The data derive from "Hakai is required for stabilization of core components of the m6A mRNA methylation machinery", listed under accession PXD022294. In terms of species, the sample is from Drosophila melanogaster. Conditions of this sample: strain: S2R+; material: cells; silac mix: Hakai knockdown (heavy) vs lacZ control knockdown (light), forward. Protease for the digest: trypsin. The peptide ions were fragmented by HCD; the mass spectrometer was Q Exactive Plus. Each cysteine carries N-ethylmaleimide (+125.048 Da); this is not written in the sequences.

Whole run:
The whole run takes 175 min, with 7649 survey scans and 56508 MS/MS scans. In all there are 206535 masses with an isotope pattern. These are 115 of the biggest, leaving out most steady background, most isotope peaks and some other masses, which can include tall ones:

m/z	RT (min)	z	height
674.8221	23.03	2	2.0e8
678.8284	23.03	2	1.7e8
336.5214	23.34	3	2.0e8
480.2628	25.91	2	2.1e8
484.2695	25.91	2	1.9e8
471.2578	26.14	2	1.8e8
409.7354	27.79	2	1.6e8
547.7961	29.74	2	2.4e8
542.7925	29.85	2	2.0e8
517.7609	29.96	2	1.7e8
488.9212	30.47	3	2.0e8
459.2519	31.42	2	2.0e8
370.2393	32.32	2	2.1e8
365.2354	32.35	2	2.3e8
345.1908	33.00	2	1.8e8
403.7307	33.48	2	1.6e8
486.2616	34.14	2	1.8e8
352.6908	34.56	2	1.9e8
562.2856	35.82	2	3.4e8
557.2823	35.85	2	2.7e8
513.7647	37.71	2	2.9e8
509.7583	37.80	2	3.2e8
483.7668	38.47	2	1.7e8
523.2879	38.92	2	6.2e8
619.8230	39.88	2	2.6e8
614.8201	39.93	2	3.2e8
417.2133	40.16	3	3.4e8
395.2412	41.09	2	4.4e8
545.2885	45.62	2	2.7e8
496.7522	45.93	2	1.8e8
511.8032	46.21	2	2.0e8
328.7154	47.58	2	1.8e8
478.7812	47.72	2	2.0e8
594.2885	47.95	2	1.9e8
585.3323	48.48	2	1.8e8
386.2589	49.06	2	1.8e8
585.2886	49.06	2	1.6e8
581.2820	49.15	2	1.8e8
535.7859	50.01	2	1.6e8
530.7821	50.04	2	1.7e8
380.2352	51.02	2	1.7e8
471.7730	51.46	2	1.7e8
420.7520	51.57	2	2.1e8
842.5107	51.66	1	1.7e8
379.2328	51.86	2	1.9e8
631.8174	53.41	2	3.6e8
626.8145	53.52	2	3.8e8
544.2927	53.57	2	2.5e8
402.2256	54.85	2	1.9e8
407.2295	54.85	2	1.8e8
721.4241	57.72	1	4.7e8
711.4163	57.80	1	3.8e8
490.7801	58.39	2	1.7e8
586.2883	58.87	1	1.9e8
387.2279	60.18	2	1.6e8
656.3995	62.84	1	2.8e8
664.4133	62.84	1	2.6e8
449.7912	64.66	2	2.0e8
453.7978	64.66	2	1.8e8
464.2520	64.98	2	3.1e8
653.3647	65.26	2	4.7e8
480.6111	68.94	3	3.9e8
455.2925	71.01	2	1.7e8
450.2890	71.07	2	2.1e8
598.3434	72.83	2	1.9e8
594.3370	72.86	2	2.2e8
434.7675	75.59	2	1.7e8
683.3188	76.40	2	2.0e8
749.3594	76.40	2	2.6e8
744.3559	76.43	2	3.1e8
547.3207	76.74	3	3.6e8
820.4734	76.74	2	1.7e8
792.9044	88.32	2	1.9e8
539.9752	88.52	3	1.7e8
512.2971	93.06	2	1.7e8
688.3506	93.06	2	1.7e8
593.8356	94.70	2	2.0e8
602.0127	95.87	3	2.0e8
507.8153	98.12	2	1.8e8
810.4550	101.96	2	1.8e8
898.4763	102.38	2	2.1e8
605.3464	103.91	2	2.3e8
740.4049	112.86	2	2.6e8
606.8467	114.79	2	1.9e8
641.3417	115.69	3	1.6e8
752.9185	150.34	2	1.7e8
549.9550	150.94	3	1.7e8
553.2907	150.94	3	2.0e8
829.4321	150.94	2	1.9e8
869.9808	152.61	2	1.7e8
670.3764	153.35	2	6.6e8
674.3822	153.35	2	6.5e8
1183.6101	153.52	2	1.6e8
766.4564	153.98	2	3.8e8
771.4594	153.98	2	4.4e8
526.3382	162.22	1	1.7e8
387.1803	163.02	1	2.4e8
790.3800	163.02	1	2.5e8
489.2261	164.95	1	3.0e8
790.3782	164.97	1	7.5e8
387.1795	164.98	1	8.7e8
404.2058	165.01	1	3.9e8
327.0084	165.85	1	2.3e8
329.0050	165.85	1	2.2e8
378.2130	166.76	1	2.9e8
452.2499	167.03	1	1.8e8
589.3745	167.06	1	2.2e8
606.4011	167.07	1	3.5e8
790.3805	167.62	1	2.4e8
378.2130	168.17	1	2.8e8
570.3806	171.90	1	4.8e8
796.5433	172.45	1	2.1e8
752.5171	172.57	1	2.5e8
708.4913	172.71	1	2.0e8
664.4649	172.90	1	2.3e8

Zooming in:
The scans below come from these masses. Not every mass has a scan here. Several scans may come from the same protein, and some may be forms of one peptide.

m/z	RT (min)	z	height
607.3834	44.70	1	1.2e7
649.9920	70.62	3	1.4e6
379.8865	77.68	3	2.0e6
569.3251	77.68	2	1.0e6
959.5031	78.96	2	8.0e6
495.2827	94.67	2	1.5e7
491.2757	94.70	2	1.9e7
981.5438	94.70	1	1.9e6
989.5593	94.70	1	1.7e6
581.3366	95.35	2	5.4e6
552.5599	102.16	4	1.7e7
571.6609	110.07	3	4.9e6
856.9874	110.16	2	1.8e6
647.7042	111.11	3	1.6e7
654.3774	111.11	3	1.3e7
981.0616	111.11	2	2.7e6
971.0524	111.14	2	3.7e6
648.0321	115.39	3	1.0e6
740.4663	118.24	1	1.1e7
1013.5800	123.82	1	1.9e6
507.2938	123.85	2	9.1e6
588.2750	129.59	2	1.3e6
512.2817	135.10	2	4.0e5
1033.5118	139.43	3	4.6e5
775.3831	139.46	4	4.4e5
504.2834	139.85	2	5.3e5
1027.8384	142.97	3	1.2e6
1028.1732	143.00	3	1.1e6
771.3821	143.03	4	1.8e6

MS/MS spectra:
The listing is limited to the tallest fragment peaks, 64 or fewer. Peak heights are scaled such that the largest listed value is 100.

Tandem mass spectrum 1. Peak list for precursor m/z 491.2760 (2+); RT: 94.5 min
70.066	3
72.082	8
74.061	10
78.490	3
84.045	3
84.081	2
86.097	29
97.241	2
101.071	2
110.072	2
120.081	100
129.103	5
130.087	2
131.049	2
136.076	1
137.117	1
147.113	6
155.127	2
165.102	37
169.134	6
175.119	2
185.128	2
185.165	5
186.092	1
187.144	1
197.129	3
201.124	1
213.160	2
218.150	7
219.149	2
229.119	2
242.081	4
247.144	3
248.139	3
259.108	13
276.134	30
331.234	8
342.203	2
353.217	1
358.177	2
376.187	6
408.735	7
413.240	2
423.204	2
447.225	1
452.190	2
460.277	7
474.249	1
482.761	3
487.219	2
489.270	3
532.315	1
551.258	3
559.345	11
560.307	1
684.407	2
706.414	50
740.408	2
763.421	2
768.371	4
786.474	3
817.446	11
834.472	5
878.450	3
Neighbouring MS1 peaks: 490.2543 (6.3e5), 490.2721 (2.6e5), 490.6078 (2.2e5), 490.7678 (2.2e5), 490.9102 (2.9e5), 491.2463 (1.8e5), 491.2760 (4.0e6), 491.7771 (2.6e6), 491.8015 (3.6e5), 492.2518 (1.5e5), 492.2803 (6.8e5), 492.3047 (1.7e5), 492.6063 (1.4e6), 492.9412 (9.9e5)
Rank 1: FQFVELAK
Chance of being right: 99%
Annotated peaks:
mz,ion
120.081,imm. F
706.414,y6
276.134,b2
86.097,imm. L/I
259.108,b2-NH3
817.446,y7-NH3
559.345,y5
72.082,imm. V
331.234,y3
408.735,y7-H2O(2+)
218.150,y2
460.277,y4
376.187,int(FVE)
147.113,y1
834.472,y7
129.103,y1-H2O
84.045,imm. E-H2O
482.761,parent-NH3(2+)
247.144,int(FV)
489.270,int(FVEL)
248.139,a2
101.071,imm. Q
84.081,imm. K-NH3
130.087,y1-NH3
423.204,b3
185.128,int(LA)
229.119,int(VE)
342.203,int(VEL)
413.240,int(VELA)
219.149,int(FV-CO)
358.177,int(FVE-H2O)
201.124,y2-NH3

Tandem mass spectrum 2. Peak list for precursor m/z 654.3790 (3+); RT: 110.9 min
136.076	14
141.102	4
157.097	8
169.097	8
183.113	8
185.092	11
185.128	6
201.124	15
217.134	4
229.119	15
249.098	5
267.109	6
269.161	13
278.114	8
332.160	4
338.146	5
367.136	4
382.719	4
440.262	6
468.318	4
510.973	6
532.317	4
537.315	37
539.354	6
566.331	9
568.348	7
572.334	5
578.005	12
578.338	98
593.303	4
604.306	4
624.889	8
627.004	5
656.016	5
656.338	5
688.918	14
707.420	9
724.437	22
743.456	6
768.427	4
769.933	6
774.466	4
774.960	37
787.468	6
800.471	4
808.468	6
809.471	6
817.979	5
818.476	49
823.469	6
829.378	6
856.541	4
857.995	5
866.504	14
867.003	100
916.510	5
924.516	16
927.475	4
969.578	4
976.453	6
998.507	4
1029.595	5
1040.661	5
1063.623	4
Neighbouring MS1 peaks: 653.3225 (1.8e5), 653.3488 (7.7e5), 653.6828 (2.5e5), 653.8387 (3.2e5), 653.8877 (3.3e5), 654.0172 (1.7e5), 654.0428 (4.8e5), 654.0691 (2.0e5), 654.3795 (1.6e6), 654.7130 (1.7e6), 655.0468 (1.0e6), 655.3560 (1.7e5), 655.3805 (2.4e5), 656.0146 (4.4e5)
Rank 1: IDPSTAQIR[Label:13C(6)15N(4)]PYAVAAVLR[Label:13C(6)15N(4)]
Chance of being right: 99%
Annotated peaks:
mz,ion
867.003,y16(2+)
578.338,y16(3+)
818.476,y15(2+)
774.960,y14(2+)
724.437,y13(2+)
924.516,y17(2+)
229.119,b2
201.124,a2
688.918,y12(2+)
136.076,imm. Y
185.092,int(PS)
157.097,int(PS-CO)
624.889,y11(2+)
568.348,y10(2+)
809.471,y15-H2O(2+)
185.128,y1
539.354,y5
857.995,y16-H2O(2+)
332.160,int(PYA)
468.318,y4
969.578,y9

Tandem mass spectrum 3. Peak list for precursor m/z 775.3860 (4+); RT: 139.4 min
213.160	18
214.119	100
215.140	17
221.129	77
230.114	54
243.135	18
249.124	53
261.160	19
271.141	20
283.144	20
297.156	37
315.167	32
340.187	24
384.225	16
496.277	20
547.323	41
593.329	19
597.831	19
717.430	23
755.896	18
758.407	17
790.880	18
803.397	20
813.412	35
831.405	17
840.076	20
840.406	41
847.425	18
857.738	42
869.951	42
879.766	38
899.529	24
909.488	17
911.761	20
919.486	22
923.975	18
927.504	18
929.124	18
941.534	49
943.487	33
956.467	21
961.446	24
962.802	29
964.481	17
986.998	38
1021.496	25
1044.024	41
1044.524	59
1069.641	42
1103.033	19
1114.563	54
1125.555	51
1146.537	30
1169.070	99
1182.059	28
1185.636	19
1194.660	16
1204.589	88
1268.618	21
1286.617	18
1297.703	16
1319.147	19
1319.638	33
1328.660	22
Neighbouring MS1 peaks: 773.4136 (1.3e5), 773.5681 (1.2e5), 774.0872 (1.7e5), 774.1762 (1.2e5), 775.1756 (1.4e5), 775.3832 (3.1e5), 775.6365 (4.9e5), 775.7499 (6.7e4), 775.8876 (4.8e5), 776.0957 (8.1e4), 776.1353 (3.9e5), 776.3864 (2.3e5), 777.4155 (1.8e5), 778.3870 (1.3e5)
Rank 1: NVTFTQASYNSFIDLQDK[Label:13C(6)15N(2)]LHQNICR[Label:13C(6)15N(4)]
Chance of being right: 99%
Annotated peaks:
mz,ion
214.119,b2
1169.070,y18(2+)
1204.589,y19(2+)
1044.524,y16(2+) iso1
1125.555,y17(2+)
869.951,y13(2+)
1044.024,y16(2+)
986.998,y15(2+)
879.766,y21(3+)
297.156,b3-H2O
813.412,y12(2+)
1319.638,y21(2+) iso1
943.487,y14(2+)
315.167,b3
1268.618,y20(2+)
803.397,y19(3+)
1319.147,y21(2+)
755.896,y11(2+)
831.405,b8-H2O

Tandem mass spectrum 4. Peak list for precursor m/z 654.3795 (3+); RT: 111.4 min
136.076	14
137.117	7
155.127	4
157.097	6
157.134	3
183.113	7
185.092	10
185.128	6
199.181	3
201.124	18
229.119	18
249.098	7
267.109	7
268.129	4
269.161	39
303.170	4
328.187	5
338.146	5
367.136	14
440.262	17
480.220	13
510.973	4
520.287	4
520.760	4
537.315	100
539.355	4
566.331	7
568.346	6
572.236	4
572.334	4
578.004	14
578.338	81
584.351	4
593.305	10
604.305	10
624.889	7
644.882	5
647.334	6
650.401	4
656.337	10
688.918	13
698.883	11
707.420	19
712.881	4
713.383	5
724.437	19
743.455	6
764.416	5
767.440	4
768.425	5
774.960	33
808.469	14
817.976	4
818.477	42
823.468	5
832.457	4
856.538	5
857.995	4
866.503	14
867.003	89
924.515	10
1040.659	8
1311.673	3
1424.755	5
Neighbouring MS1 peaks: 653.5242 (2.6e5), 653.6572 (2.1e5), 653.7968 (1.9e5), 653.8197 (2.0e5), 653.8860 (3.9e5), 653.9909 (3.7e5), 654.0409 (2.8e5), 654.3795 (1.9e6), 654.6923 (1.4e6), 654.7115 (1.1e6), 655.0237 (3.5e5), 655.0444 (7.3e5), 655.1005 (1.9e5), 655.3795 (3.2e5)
The same precursor as scan 2 and at about the same time. Recurring here: scan 2's y11(2+), y12(2+), y13(2+), y14(2+), y15(2+), y16(2+), y16(3+) and y17(2+).
Rank 1: IDPSTAQIR[Label:13C(6)15N(4)]PYAVAAVLR[Label:13C(6)15N(4)]
Chance of being right: 90%
Annotated peaks:
mz,ion
867.003,y16(2+)
578.338,y16(3+)
818.477,y15(2+)
774.960,y14(2+)
724.437,y13(2+)
201.124,a2
229.119,b2
136.076,imm. Y
688.918,y12(2+)
924.515,y17(2+)
624.889,y11(2+)
568.346,y10(2+)
185.128,y1
539.355,y5
857.995,y16-H2O(2+)
832.457,b16(2+)

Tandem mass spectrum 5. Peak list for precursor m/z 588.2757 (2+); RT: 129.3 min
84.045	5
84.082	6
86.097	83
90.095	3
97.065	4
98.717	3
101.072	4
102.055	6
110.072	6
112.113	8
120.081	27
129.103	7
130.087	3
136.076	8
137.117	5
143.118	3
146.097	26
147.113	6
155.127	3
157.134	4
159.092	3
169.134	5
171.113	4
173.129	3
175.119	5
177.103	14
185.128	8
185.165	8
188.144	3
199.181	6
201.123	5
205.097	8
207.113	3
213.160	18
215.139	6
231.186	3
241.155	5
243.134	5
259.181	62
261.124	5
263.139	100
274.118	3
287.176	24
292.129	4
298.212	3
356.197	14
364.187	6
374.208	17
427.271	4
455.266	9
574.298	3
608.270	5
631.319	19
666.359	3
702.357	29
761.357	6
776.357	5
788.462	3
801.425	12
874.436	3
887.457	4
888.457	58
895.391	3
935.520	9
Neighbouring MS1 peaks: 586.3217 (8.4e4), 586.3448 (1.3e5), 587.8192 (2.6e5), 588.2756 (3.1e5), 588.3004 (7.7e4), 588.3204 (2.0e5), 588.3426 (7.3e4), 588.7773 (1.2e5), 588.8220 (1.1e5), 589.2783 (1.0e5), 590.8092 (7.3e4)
Rank 1: not identified

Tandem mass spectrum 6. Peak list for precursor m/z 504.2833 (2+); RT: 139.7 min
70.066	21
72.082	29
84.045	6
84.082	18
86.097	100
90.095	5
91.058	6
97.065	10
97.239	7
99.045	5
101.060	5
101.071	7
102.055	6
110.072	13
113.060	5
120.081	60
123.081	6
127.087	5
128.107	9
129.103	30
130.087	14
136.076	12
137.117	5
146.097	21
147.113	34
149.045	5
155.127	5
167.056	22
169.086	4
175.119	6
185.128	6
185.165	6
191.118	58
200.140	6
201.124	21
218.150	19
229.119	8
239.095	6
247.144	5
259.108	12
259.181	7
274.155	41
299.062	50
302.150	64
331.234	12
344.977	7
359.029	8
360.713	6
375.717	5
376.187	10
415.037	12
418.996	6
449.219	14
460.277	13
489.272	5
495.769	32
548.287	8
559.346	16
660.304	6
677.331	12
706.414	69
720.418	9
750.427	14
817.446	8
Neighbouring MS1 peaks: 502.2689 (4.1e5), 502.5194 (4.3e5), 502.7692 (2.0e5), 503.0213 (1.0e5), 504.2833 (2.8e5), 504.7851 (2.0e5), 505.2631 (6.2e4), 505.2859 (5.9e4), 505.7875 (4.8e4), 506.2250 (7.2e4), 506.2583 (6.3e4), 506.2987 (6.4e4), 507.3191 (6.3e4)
Compared with scan 1, the neutral mass is about 26.01 Da heavier. Shared peaks include that scan's y1, y2, y3, y4, y5 and y6. Shifted by that mass: that scan's b2 to 302.150, b3 to 449.219.
Rank 1: [Delta:H(2)C(2)]-FQFVELAK
Chance of being right: 90%
Annotated peaks:
mz,ion
86.097,imm. L/I
706.414,y6
302.150,b2
120.081,imm. F
274.155,a2
147.113,y1
495.769,parent-NH3(2+)
129.103,y1-H2O
72.082,imm. V
146.097,a1
201.124,y2-NH3
218.150,y2
84.082,imm. K-NH3
559.346,y5
130.087,y1-NH3
449.219,b3
460.277,y4
677.331,b5
331.234,y3
376.187,int(FVE)
548.287,b4
817.446,y7-NH3
229.119,int(VE)
101.071,imm. Q
660.304,b5-NH3
102.055,imm. E
185.128,int(LA)
200.140,y2-H2O
84.045,imm. E-H2O
489.272,int(FVEL)
247.144,int(FV)

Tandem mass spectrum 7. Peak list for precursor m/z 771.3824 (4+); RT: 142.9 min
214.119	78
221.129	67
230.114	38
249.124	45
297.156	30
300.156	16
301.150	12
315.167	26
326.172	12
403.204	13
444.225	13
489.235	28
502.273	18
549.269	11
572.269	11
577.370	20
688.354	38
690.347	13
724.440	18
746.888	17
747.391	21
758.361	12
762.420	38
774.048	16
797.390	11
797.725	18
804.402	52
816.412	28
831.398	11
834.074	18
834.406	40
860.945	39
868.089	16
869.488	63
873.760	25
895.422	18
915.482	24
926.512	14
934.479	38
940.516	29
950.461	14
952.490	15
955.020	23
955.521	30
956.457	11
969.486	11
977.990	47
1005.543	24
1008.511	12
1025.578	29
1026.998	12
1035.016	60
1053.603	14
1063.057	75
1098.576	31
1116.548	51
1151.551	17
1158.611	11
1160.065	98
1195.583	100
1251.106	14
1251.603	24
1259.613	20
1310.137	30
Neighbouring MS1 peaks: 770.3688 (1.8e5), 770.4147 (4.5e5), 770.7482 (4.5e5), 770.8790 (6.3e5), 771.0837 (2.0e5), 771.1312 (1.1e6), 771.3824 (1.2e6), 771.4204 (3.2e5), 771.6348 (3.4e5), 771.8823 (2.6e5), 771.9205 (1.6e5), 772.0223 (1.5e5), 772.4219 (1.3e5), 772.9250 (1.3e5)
Rank 1: NVTFTQASYNSFIDLQDKLHQNICR as its M+2 isotope
Chance of being right: 99%
Annotated peaks:
mz,ion
1195.583,y19(2+)
1160.065,y18(2+)
214.119,b2
221.129,int(TF-CO)
1035.016,y16(2+)
804.402,y12(2+)
1116.548,y17(2+)
977.990,y15(2+)
249.124,int(TF)
860.945,y13(2+)
230.114,int(TQ)
934.479,y14(2+)
297.156,b3-H2O
1310.137,y21(2+)
315.167,b3
873.760,y21(3+)
1251.603,y20-NH3(2+) iso1
747.391,y11(2+) iso1
1259.613,y20(2+)
895.422,y6
797.725,y19(3+) iso1
1151.551,y18-NH3(2+)
746.888,y11(2+)
1251.106,y20-NH3(2+)
444.225,b4-H2O
690.347,y10(2+)
301.150,int(TQA)
1008.511,y7
758.361,y5
969.486,y15-NH3(2+)
956.457,y23(3+)
797.390,y19(3+)
831.398,b8-H2O

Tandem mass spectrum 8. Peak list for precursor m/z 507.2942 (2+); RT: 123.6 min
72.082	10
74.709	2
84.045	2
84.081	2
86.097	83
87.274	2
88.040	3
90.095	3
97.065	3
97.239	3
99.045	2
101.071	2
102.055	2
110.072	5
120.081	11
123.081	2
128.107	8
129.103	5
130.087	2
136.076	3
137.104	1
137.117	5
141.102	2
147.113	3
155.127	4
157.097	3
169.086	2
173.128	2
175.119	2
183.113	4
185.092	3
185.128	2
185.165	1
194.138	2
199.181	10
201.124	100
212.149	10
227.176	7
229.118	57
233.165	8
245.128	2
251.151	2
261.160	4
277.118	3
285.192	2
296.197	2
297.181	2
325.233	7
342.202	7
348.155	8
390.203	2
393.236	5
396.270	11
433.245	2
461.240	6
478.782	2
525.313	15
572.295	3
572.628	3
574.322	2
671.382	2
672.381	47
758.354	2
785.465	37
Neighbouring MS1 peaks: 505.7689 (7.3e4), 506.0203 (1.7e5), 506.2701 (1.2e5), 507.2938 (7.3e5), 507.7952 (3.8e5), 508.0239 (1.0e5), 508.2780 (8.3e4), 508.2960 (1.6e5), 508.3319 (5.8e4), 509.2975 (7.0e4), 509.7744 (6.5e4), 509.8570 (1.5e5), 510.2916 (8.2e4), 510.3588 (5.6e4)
Rank 1: DLLFEALGK[Label:13C(6)15N(2)]
Chance of being right: 99%
Annotated peaks:
mz,ion
201.124,a2
86.097,imm. L/I
229.118,b2
672.381,y6
785.465,y7
525.313,y5
120.081,imm. F
396.270,y4
212.149,y2
199.181,int(LL-CO)
348.155,int(FEA)
233.165,int(LF-CO)
325.233,y3
227.176,int(LL)
342.202,b3
461.240,int(LFEA)
393.236,y7(2+)
137.117,y1-H2O
261.160,int(LF)
155.127,y1
277.118,int(FE)
88.040,a1
185.128,int(AL)
390.203,int(LFE)
194.138,y2-H2O
84.045,imm. E-H2O
102.055,imm. E

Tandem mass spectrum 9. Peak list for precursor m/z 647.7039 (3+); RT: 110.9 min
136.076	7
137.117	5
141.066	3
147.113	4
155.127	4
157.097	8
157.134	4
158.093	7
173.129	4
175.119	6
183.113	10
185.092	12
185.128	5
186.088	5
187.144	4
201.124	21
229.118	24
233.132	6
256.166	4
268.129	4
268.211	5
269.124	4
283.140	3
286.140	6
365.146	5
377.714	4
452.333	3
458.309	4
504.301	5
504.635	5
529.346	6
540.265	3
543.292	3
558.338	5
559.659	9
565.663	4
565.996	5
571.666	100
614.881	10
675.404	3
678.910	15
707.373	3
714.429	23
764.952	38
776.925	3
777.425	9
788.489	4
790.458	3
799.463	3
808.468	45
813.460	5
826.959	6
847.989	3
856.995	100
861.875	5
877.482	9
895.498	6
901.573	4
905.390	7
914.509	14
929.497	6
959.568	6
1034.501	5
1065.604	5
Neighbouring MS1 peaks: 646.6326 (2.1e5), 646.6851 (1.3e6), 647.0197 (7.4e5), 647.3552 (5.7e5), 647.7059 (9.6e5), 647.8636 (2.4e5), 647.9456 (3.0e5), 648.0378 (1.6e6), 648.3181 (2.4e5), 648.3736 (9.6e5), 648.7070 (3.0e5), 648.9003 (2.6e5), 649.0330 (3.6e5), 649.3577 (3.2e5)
Relative to scan 2, the neutral mass is about 20.03 Da lighter. The peaks in common include that scan's b2. Shifted by that mass, divided by the ion's charge: scan 2's y10(2+) to 558.338, y11(2+) to 614.881, y12(2+) to 678.910, y13(2+) to 714.429, y14(2+) to 764.952.
Rank 1: IDPSTAQIRPYAVAAVLR
Chance of being right: 99%
Annotated peaks:
mz,ion
571.666,y16(3+)
856.995,y16(2+)
808.468,y15(2+)
764.952,y14(2+)
229.118,b2
714.429,y13(2+)
201.124,a2
678.910,y12(2+)
914.509,y17(2+)
185.092,int(PS)
614.881,y11(2+)
157.097,int(PS-CO)
136.076,imm. Y
158.093,y1-NH3
529.346,y5
175.119,y1
959.568,y9
286.140,int(PST)
558.338,y10(2+)
268.129,int(PST-H2O)
458.309,y4
799.463,y15-H2O(2+)
847.989,y16-H2O(2+)

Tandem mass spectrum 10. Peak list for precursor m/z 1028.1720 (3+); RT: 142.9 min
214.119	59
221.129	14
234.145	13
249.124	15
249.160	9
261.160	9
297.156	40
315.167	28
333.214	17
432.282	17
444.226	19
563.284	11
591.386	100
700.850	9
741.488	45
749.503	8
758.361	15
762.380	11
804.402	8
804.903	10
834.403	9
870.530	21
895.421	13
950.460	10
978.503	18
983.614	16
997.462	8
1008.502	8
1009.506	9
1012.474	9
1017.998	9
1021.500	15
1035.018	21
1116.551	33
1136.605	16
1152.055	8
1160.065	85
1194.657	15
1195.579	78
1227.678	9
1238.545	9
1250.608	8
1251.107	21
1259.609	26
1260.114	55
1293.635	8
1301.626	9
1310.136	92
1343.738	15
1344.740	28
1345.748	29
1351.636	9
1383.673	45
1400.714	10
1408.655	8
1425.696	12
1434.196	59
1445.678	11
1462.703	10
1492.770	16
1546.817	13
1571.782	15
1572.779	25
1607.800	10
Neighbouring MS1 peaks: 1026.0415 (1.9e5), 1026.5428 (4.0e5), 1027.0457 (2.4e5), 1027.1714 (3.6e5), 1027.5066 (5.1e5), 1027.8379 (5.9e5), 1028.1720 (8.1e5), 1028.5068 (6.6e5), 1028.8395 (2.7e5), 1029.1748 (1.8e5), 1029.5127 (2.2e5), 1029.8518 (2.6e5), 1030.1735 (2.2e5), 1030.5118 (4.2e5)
Rank 1: NVTFTQASYNSFIDLQDKLHQNICR as its M+2 isotope
Chance of being right: 99%
Annotated peaks:
mz,ion
1310.136,y21(2+)
1160.065,y18(2+)
1195.579,y19(2+)
214.119,b2
1434.196,y23(2+)
1260.114,y20(2+) iso1
1383.673,y22(2+)
297.156,b3-H2O
1116.551,y17(2+)
315.167,b3
1259.609,y20(2+)
1251.107,y20-NH3(2+)
1035.018,y16(2+)
444.226,b4-H2O
1492.770,y11
1136.605,y8
249.124,int(TF)
1021.500,parent-H2O(3+)
758.361,y5
221.129,int(TF-CO)
895.421,y6
563.284,b5
762.380,b7
1607.800,y12
804.903,y12(2+) iso1
1012.474,b9
1009.506,y7 iso1
1301.626,y21-NH3(2+)
261.160,int(FI)
1008.502,y7
1250.608,y20-H2O(2+)
804.402,y12(2+)

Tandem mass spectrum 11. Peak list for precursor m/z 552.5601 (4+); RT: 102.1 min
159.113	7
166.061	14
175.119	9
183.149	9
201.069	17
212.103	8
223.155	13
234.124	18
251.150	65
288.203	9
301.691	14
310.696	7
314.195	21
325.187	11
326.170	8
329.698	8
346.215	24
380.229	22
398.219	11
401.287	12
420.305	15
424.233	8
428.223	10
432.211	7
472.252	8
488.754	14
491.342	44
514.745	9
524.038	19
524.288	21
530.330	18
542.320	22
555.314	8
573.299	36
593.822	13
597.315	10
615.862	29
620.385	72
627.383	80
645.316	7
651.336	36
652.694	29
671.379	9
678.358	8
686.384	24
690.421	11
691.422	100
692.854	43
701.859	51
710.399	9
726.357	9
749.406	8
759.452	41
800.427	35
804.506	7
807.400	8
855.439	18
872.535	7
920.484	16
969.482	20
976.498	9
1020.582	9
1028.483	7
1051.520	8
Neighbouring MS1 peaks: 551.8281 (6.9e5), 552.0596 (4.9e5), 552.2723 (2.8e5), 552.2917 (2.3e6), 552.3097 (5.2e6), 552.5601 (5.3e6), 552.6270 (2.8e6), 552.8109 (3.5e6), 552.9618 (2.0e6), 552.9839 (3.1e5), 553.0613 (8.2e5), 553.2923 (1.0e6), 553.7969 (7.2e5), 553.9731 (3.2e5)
Rank 1: unassigned

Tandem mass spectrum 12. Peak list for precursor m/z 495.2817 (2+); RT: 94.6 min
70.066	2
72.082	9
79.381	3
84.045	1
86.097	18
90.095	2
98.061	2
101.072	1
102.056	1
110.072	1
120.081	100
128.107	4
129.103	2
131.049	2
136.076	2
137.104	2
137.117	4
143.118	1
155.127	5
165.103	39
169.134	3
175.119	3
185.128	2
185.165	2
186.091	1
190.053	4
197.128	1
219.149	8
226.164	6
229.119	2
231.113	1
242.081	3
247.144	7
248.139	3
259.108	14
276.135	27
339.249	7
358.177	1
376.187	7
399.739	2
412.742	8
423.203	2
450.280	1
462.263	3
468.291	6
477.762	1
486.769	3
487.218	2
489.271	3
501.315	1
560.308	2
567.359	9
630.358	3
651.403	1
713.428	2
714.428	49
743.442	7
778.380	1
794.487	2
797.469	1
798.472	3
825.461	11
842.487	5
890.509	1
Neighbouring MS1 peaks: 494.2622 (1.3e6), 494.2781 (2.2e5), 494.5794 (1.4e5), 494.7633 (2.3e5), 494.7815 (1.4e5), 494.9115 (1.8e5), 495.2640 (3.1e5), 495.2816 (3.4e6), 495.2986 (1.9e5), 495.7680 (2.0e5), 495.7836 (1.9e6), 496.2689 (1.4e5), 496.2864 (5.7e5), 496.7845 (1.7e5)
Against scan 1, this peptide measures about 8.01 Da heavier. Recurring here: scan 1's b2 and b3. Shifted by that mass: scan 1's y1 to 155.127, y2 to 226.164, y3 to 339.249, y4 to 468.291, y5 to 567.359.
Rank 1: FQFVELAK[Label:13C(6)15N(2)]
Chance of being right: 99%
Annotated peaks:
mz,ion
120.081,imm. F
714.428,y6
276.135,b2
86.097,imm. L/I
259.108,b2-NH3
825.461,y7-NH3
72.082,imm. V
567.359,y5
412.742,y7-H2O(2+)
219.149,int(FV-CO)
339.249,y3
247.144,int(FV)
376.187,int(FVE)
226.164,y2
468.291,y4
155.127,y1
842.487,y7
137.117,y1-H2O
489.271,int(FVEL)
486.769,parent-NH3(2+)
248.139,a2
185.128,int(LA)
423.203,b3
229.119,int(VE)
84.045,imm. E-H2O
358.177,int(FVE-H2O)
450.280,y4-H2O
102.056,imm. E
101.072,imm. Q

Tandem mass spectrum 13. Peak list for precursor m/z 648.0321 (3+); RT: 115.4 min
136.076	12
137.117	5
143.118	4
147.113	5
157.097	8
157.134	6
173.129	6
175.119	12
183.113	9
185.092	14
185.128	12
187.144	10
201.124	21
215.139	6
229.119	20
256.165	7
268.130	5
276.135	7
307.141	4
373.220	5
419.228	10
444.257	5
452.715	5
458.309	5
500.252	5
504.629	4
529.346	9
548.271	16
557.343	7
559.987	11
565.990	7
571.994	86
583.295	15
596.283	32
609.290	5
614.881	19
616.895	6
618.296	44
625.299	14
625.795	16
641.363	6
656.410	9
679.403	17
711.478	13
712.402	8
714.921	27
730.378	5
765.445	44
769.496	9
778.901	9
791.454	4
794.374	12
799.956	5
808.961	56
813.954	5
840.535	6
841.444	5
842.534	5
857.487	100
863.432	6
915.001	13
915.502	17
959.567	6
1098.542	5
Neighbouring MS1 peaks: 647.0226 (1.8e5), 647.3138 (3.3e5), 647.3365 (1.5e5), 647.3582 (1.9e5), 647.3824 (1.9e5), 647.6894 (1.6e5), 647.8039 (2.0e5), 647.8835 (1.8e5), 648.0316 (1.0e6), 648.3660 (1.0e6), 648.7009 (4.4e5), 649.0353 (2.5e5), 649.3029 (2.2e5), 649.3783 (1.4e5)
Compared with scan 9, the neutral mass is about 0.98 Da heavier. Recurring here: scan 9's b2, y1, y4, y5, y9 and y11(2+). Shifted by that mass, divided by the ion's charge: scan 9's y12(2+) to 679.403, y13(2+) to 714.921, y14(2+) to 765.445, y15(2+) to 808.961, y16(2+) to 857.487.
Rank 1: IDPSTAQ[Deamidated]IRPYAVAAVLR
Chance of being right: 99%
Annotated peaks:
mz,ion
857.487,y16(2+)
571.994,y16(3+)
808.961,y15(2+)
765.445,y14(2+)
714.921,y13(2+)
201.124,a2
229.119,b2
614.881,y11(2+)
679.403,y12(2+)
915.502,y17(2+) iso1
185.092,int(PS)
915.001,y17(2+)
175.119,y1
136.076,imm. Y
529.346,y5
157.097,int(PS-CO)
959.567,y9
799.956,y15-H2O(2+)
458.309,y4

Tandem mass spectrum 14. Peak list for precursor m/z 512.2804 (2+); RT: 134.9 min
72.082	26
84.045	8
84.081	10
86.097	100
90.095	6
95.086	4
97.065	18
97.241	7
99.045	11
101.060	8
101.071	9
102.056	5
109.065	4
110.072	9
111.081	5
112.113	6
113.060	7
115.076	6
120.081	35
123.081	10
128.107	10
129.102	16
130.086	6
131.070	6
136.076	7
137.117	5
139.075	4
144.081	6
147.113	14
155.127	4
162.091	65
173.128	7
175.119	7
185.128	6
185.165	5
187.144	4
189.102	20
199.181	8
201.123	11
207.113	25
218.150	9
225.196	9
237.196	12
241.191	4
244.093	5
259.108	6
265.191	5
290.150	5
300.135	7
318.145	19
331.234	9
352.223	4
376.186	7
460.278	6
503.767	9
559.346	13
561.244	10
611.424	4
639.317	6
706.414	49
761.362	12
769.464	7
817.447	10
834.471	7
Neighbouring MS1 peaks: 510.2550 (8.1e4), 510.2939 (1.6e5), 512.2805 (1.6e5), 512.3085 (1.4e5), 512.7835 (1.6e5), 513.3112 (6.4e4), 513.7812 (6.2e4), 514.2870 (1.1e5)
Compared with scan 1, this peptide measures about 42.01 Da heavier. Shared peaks include scan 1's y1, y2, y3, y4, y5, y6 and y7. Shifted by that mass: that scan's b2 to 318.145.
Rank 1: [Acetyl]-FQFVELAK
Chance of being right: 85%
Annotated peaks:
mz,ion
86.097,imm. L/I
162.091,a1
706.414,y6
120.081,imm. F
72.082,imm. V
318.145,b2
129.102,y1-H2O
147.113,y1
559.346,y5
201.123,y2-NH3
84.081,imm. K-NH3
817.447,y7-NH3
503.767,parent-NH3(2+)
331.234,y3
218.150,y2
101.071,imm. Q
84.045,imm. E-H2O
300.135,b2-H2O
376.186,int(FVE)
834.471,y7
185.128,int(LA)
130.086,y1-NH3
460.278,y4
102.056,imm. E
290.150,a2

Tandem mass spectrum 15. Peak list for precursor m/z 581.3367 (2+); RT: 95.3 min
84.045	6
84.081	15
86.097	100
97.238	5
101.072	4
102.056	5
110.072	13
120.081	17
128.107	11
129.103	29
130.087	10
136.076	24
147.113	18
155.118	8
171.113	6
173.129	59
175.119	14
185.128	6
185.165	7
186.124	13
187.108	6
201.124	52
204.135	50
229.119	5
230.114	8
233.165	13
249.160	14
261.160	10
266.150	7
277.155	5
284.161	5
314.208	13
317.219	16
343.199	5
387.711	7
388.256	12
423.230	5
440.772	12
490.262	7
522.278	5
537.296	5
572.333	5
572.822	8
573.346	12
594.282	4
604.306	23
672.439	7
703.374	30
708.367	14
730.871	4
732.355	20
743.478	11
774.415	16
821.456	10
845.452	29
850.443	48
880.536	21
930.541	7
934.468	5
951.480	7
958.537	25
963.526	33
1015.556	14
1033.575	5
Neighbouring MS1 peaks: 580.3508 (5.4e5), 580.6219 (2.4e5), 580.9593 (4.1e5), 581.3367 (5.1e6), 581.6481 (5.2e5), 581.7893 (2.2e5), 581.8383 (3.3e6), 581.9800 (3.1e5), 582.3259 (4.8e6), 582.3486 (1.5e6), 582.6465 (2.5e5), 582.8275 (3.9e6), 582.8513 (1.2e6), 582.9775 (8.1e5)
Rank 1: RDLLFEALGK
Chance of being right: 90%
Annotated peaks:
mz,ion
86.097,imm. L/I
204.135,y2
129.103,y1-H2O
845.452,b7
958.537,b8
147.113,y1
120.081,imm. F
774.415,b6
317.219,y3
84.081,imm. K-NH3
1015.556,b9
186.124,y2-H2O
388.256,y4
130.087,y1-NH3
572.822,parent-NH3(2+)
930.541,a8
387.711,b6(2+)
187.108,y2-NH3
84.045,imm. E-H2O
102.056,imm. E
423.230,b7(2+)
572.333,parent-H2O(2+)

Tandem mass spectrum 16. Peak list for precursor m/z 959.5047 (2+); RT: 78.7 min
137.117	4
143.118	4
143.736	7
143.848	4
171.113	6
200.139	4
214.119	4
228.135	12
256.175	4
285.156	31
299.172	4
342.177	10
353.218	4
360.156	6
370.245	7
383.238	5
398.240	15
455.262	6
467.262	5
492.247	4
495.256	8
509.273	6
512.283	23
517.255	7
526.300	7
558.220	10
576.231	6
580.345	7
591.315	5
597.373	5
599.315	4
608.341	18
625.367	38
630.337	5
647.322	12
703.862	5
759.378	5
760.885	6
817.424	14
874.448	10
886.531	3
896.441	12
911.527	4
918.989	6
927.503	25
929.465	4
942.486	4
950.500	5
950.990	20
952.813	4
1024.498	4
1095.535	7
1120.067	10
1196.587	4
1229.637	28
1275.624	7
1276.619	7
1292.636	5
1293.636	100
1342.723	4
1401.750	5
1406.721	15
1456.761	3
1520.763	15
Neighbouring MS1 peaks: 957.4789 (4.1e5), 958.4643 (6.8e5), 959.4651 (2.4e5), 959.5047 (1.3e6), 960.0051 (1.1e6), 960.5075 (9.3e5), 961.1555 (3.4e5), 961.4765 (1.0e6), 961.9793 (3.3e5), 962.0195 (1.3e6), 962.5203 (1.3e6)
Rank 1: none found

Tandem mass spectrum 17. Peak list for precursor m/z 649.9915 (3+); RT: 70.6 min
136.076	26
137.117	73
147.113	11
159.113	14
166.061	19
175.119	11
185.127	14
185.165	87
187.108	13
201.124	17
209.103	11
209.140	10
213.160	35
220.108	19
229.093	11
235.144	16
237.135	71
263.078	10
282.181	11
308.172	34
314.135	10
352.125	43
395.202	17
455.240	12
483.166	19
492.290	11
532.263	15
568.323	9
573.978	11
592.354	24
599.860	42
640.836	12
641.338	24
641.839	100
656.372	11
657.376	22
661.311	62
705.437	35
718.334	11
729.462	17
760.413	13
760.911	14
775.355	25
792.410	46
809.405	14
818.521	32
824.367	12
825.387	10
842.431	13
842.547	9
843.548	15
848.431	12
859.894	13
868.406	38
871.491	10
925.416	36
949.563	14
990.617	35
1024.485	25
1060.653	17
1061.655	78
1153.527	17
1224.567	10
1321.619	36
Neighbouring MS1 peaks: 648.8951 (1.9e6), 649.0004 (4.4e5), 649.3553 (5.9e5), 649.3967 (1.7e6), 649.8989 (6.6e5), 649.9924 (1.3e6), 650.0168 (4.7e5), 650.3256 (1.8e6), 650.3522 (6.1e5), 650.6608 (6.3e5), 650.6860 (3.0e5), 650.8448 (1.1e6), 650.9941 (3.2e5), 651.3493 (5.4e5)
Rank 1: IVSVNNPAEVTYEHGYR
Chance of being right: 99%
Annotated peaks:
mz,ion
185.165,a2
661.311,y5
868.406,y15(2+)
925.416,y7
1321.619,y11
213.160,b2
136.076,imm. Y
1024.485,y8
775.355,y13(2+)
1153.527,y9
395.202,y3
532.263,y4
859.894,y15-NH3(2+)
824.367,y6
282.181,b3-H2O
175.119,y1
718.334,y12(2+)
1224.567,y10
Probable second peptide in the scan: VHAFIIAELRK (2+), giving y1 147.113, b2 237.135, b3 308.172, b4 455.240, b5 568.323, y6 729.462, y7 842.547, y9 1060.653

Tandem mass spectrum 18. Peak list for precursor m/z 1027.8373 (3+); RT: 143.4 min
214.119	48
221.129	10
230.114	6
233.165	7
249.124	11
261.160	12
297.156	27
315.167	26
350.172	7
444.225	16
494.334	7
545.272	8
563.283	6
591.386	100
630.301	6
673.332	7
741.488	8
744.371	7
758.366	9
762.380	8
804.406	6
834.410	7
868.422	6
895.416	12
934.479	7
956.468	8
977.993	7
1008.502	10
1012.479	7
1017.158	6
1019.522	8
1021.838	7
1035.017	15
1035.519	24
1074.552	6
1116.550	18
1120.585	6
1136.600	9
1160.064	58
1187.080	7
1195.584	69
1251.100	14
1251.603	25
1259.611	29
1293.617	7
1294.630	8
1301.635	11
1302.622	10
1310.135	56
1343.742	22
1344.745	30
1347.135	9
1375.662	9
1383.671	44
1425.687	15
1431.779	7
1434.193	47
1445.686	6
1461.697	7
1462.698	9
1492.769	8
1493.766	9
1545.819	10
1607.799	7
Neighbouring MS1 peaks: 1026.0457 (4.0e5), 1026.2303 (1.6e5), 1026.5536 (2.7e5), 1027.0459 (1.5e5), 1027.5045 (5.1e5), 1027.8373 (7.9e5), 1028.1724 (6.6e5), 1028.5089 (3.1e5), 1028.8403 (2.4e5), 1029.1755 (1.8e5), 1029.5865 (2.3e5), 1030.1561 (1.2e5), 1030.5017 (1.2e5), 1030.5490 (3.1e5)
Rank 1: NVTFTQASYNSFIDLQDKLHQNICR as its M+1 isotope
Chance of being right: 99%
Annotated peaks:
mz,ion
1195.584,y19(2+)
1160.064,y18(2+)
1310.135,y21(2+)
214.119,b2
1434.193,y23(2+)
1383.671,y22(2+)
1259.611,y20(2+)
297.156,b3-H2O
315.167,b3
1251.603,y20-NH3(2+) iso1
1035.519,y16(2+) iso1
1116.550,y17(2+)
444.225,b4-H2O
1425.687,y23-NH3(2+)
1035.017,y16(2+)
1251.100,y20-NH3(2+)
261.160,int(FI)
895.416,y6
1301.635,y21-NH3(2+)
249.124,int(TF)
221.129,int(TF-CO)
1008.502,y7
1136.600,y8
758.366,y5
1493.766,y11 iso1
1492.769,y11
762.380,b7
545.272,b5-H2O
956.468,y23(3+)
233.165,int(FI-CO)
744.371,b7-H2O
934.479,y14(2+)
1187.080,y19-NH3(2+)
977.993,y15(2+)
350.172,int(TFT)
1607.799,y12
673.332,b6-H2O
1012.479,b9
563.283,b5
230.114,int(TQ)
804.406,y12(2+)
630.301,y4

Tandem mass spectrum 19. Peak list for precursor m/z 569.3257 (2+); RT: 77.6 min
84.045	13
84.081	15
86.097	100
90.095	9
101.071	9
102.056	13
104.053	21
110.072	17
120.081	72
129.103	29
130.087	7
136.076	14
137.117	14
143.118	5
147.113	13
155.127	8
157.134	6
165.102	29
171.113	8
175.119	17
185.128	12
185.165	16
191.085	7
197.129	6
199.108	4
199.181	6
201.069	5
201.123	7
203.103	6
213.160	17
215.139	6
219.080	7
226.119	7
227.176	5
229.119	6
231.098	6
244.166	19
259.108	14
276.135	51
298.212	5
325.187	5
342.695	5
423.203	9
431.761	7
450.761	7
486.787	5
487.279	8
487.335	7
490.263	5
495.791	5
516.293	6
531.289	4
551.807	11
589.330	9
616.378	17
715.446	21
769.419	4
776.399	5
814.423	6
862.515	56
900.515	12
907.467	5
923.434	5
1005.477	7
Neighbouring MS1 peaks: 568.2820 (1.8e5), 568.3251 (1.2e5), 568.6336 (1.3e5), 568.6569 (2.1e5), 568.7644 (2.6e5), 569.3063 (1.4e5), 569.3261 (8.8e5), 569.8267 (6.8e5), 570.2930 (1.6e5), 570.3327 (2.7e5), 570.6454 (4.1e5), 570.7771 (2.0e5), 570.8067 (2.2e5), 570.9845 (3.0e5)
Against scan 1, the neutral mass is about 156.10 Da heavier. Recurring here: scan 1's b2 and b3. Moved by the same mass: that scan's y3 to 487.335 (y4 here), y4 to 616.378 (y5 here), y5 to 715.446 (y6 here), y6 to 862.515 (y7 here).
Rank 1: FQFVELAKR
Chance of being right: 99%
Annotated peaks:
mz,ion
86.097,imm. L/I
120.081,imm. F
862.515,y7
276.135,b2
715.446,y6
175.119,y1
616.378,y5
84.081,imm. K-NH3
259.108,b2-NH3
84.045,imm. E-H2O
102.056,imm. E
185.128,int(LA)
101.071,imm. Q
423.203,b3
487.279,y8-NH3(2+)
201.123,int(VE-CO)
431.761,y7(2+)
487.335,y4
229.119,int(VE)
157.134,int(LA-CO)
495.791,y8(2+)
486.787,y8-H2O(2+)

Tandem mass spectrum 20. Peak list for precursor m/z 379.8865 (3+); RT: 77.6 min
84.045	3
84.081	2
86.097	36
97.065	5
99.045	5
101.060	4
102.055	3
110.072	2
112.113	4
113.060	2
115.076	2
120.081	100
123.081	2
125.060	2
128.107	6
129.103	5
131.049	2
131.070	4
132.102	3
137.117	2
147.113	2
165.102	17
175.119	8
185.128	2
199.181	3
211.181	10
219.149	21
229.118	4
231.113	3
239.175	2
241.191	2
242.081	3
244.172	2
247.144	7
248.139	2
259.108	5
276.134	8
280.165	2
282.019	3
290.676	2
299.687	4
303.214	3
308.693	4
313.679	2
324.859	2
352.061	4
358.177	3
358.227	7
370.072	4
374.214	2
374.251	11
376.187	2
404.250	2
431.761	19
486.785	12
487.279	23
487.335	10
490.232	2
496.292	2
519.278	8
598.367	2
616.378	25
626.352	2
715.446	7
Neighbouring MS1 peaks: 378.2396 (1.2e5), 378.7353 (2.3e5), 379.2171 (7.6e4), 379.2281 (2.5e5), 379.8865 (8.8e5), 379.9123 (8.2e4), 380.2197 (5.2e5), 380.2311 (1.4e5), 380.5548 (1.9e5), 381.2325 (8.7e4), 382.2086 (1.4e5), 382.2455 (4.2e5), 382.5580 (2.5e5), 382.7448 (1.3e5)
The same neutral mass as scan 19, in a different charge state and at about the same time. Recurring here: scan 19's b2, y1, y4, y5, y6 and y7(2+).
Rank 1: FQFVELAKR
Chance of being right: 99%
Annotated peaks:
mz,ion
120.081,imm. F
86.097,imm. L/I
616.378,y5
487.279,y8-NH3(2+)
219.149,int(FV-CO)
431.761,y7(2+)
486.785,y8-H2O(2+)
374.251,y3
487.335,y4
276.134,b2
175.119,y1
247.144,int(FV)
715.446,y6
358.227,y6(2+)
259.108,b2-NH3
308.693,y5(2+)
299.687,y5-H2O(2+)
229.118,int(VE)
358.177,int(FVE-H2O)
303.214,y2
102.055,imm. E
84.045,imm. E-H2O
84.081,imm. K-NH3
248.139,a2
244.172,y4(2+)
185.128,int(LA)
598.367,y5-H2O
376.187,int(FVE)
374.214,parent-NH3(3+)

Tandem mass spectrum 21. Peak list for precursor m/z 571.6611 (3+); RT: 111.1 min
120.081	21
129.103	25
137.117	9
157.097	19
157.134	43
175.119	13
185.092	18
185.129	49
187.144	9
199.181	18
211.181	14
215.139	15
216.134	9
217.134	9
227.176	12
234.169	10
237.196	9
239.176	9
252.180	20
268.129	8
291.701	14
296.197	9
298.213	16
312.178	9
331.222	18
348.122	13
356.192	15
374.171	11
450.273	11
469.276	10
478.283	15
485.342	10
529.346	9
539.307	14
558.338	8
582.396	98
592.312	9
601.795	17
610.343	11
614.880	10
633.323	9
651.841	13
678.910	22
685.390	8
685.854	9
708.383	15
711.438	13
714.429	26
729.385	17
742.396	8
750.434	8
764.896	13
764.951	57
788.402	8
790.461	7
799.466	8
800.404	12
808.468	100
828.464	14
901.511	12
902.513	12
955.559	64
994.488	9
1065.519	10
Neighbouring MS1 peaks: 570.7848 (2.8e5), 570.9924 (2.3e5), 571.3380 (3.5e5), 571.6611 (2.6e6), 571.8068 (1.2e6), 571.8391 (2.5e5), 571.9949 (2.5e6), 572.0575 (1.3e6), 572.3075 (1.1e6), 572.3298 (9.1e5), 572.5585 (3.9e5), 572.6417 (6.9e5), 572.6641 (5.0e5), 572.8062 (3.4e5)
Compared with scan 9, this peptide measures about 228.13 Da lighter. The peaks in common include that scan's y1, y5, y10(2+), y11(2+), y12(2+), y13(2+), y14(2+) and y15(2+).
Rank 1: PSTAQIRPYAVAAVLR
Chance of being right: 90%
Annotated peaks:
mz,ion
808.468,y15(2+)
764.951,y14(2+)
714.429,y13(2+)
678.910,y12(2+)
157.097,a2
185.092,b2
175.119,y1
614.880,y11(2+)
529.346,y5
268.129,b3-H2O
558.338,y10(2+)
799.466,y15-H2O(2+)

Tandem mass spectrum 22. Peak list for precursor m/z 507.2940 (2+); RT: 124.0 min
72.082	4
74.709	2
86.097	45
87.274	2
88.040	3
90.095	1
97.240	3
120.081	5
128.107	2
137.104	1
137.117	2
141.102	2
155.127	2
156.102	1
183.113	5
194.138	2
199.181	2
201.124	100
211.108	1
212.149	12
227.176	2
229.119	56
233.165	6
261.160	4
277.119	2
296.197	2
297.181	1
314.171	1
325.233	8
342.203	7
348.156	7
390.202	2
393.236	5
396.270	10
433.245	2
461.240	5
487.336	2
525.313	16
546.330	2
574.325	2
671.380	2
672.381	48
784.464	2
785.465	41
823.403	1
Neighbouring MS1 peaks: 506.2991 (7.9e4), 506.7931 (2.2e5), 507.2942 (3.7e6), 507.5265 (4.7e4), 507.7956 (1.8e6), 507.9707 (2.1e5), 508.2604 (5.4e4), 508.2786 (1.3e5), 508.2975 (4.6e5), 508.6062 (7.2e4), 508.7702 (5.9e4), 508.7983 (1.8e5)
The same precursor as scan 8 and at about the same time. Recurring here: that scan's y1, y2, y3, y4, y5, y6, y7 and y7(2+).
Rank 1: DLLFEALGK[Label:13C(6)15N(2)]
Chance of being right: 99%
Annotated peaks:
mz,ion
201.124,a2
229.119,b2
672.381,y6
86.097,imm. L/I
785.465,y7
525.313,y5
212.149,y2
396.270,y4
325.233,y3
342.203,b3
348.156,int(FEA)
233.165,int(LF-CO)
120.081,imm. F
461.240,int(LFEA)
393.236,y7(2+)
261.160,int(LF)
88.040,a1
155.127,y1
194.138,y2-H2O
277.119,int(FE)
137.117,y1-H2O
199.181,int(LL-CO)
227.176,int(LL)
390.202,int(LFE)
211.108,b2-H2O
314.171,int(EAL)

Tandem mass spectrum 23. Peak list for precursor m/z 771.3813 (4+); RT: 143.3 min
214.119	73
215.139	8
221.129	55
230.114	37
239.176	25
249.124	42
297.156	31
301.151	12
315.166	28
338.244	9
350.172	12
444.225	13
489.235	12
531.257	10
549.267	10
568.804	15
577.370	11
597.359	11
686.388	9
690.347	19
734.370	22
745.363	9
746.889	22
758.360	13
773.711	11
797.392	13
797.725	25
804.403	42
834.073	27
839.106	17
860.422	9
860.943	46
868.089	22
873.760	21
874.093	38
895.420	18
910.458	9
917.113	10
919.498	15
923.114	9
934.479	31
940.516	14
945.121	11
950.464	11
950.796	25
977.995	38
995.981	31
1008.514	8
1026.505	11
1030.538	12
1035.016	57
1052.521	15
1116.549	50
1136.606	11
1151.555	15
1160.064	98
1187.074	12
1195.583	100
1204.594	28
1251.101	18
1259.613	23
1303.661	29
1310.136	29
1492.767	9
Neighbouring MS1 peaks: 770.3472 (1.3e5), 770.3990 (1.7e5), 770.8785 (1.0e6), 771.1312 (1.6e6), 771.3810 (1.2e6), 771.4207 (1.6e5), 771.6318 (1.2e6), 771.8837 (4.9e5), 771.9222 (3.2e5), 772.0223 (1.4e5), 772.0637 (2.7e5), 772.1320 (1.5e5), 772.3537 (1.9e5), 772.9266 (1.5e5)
Rank 1: NVTFTQASYNSFIDLQDKLHQNICR as its M+2 isotope
Chance of being right: 99%
Annotated peaks:
mz,ion
1195.583,y19(2+)
1160.064,y18(2+)
214.119,b2
1035.016,y16(2+)
221.129,int(TF-CO)
1116.549,y17(2+)
860.943,y13(2+)
804.403,y12(2+)
249.124,int(TF)
874.093,y21(3+) iso1
977.995,y15(2+)
230.114,int(TQ)
934.479,y14(2+)
297.156,b3-H2O
1310.136,y21(2+)
315.166,b3
797.725,y19(3+) iso1
1259.613,y20(2+)
746.889,y11(2+)
873.760,y21(3+)
690.347,y10(2+)
895.420,y6
1251.101,y20-NH3(2+)
1151.555,y18-NH3(2+)
568.804,y8(2+)
797.392,y19(3+)
758.360,y5
444.225,b4-H2O
1187.074,y19-NH3(2+)
301.151,int(TQA)
350.172,int(TFT)
773.711,y18(3+)
1136.606,y8
1026.505,y16-NH3(2+)
1492.767,y11
1008.514,y7

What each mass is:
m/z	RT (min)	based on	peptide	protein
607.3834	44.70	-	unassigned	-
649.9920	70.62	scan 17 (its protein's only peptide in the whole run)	IVSVNNPAEVTYEHGYR	TM9SF4 (rests on one peptide)
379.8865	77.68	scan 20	FQFVELAKR	beta-PheRS
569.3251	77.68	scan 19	FQFVELAKR	beta-PheRS
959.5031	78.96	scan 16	unassigned	-
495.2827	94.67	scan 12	FQFVELAK[Label:13C(6)15N(2)]	beta-PheRS
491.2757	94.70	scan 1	FQFVELAK	beta-PheRS
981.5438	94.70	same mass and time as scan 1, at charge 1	FQFVELAK	beta-PheRS
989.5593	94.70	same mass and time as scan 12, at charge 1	FQFVELAK[Label:13C(6)15N(2)]	beta-PheRS
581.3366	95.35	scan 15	RDLLFEALGK	beta-PheRS
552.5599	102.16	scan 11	unassigned	-
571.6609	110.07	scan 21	PSTAQIRPYAVAAVLR	beta-PheRS
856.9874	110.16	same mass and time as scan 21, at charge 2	PSTAQIRPYAVAAVLR	beta-PheRS
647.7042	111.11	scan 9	IDPSTAQIRPYAVAAVLR	beta-PheRS
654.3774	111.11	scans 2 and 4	IDPSTAQIR[Label:13C(6)15N(4)]PYAVAAVLR[Label:13C(6)15N(4)]	beta-PheRS
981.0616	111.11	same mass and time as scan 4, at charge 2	IDPSTAQIR[Label:13C(6)15N(4)]PYAVAAVLR[Label:13C(6)15N(4)]	beta-PheRS
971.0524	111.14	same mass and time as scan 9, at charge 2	IDPSTAQIRPYAVAAVLR	beta-PheRS
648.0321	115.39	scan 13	IDPSTAQ[Deamidated]IRPYAVAAVLR	beta-PheRS
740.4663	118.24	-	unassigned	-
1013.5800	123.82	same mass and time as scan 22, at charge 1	DLLFEALGK[Label:13C(6)15N(2)]	beta-PheRS
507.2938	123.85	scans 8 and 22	DLLFEALGK[Label:13C(6)15N(2)]	beta-PheRS
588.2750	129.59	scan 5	unassigned	-
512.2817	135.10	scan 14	[Acetyl]-FQFVELAK	beta-PheRS
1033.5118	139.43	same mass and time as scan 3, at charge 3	NVTFTQASYNSFIDLQDK[Label:13C(6)15N(2)]LHQNICR[Label:13C(6)15N(4)]	beta-PheRS
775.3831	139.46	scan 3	NVTFTQASYNSFIDLQDK[Label:13C(6)15N(2)]LHQNICR[Label:13C(6)15N(4)]	beta-PheRS
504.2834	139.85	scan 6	[Delta:H(2)C(2)]-FQFVELAK	beta-PheRS
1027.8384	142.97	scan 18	NVTFTQASYNSFIDLQDKLHQNICR as its M+1 isotope	beta-PheRS
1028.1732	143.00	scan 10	NVTFTQASYNSFIDLQDKLHQNICR as its M+2 isotope	beta-PheRS
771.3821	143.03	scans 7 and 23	NVTFTQASYNSFIDLQDKLHQNICR as its M+2 isotope	beta-PheRS

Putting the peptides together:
- Scans 1, 2, 3, 4, 6, 7, 8, 9, 10, 12, 13, 14, 15, 18, 19, 20, 21, 22 and 23: 7 peptides of Phenylalanine--tRNA ligase beta subunit (beta-PheRS, Q9VCA5). These scans cover residues 8-17, 97-105 and 110-152 of its 589 residues.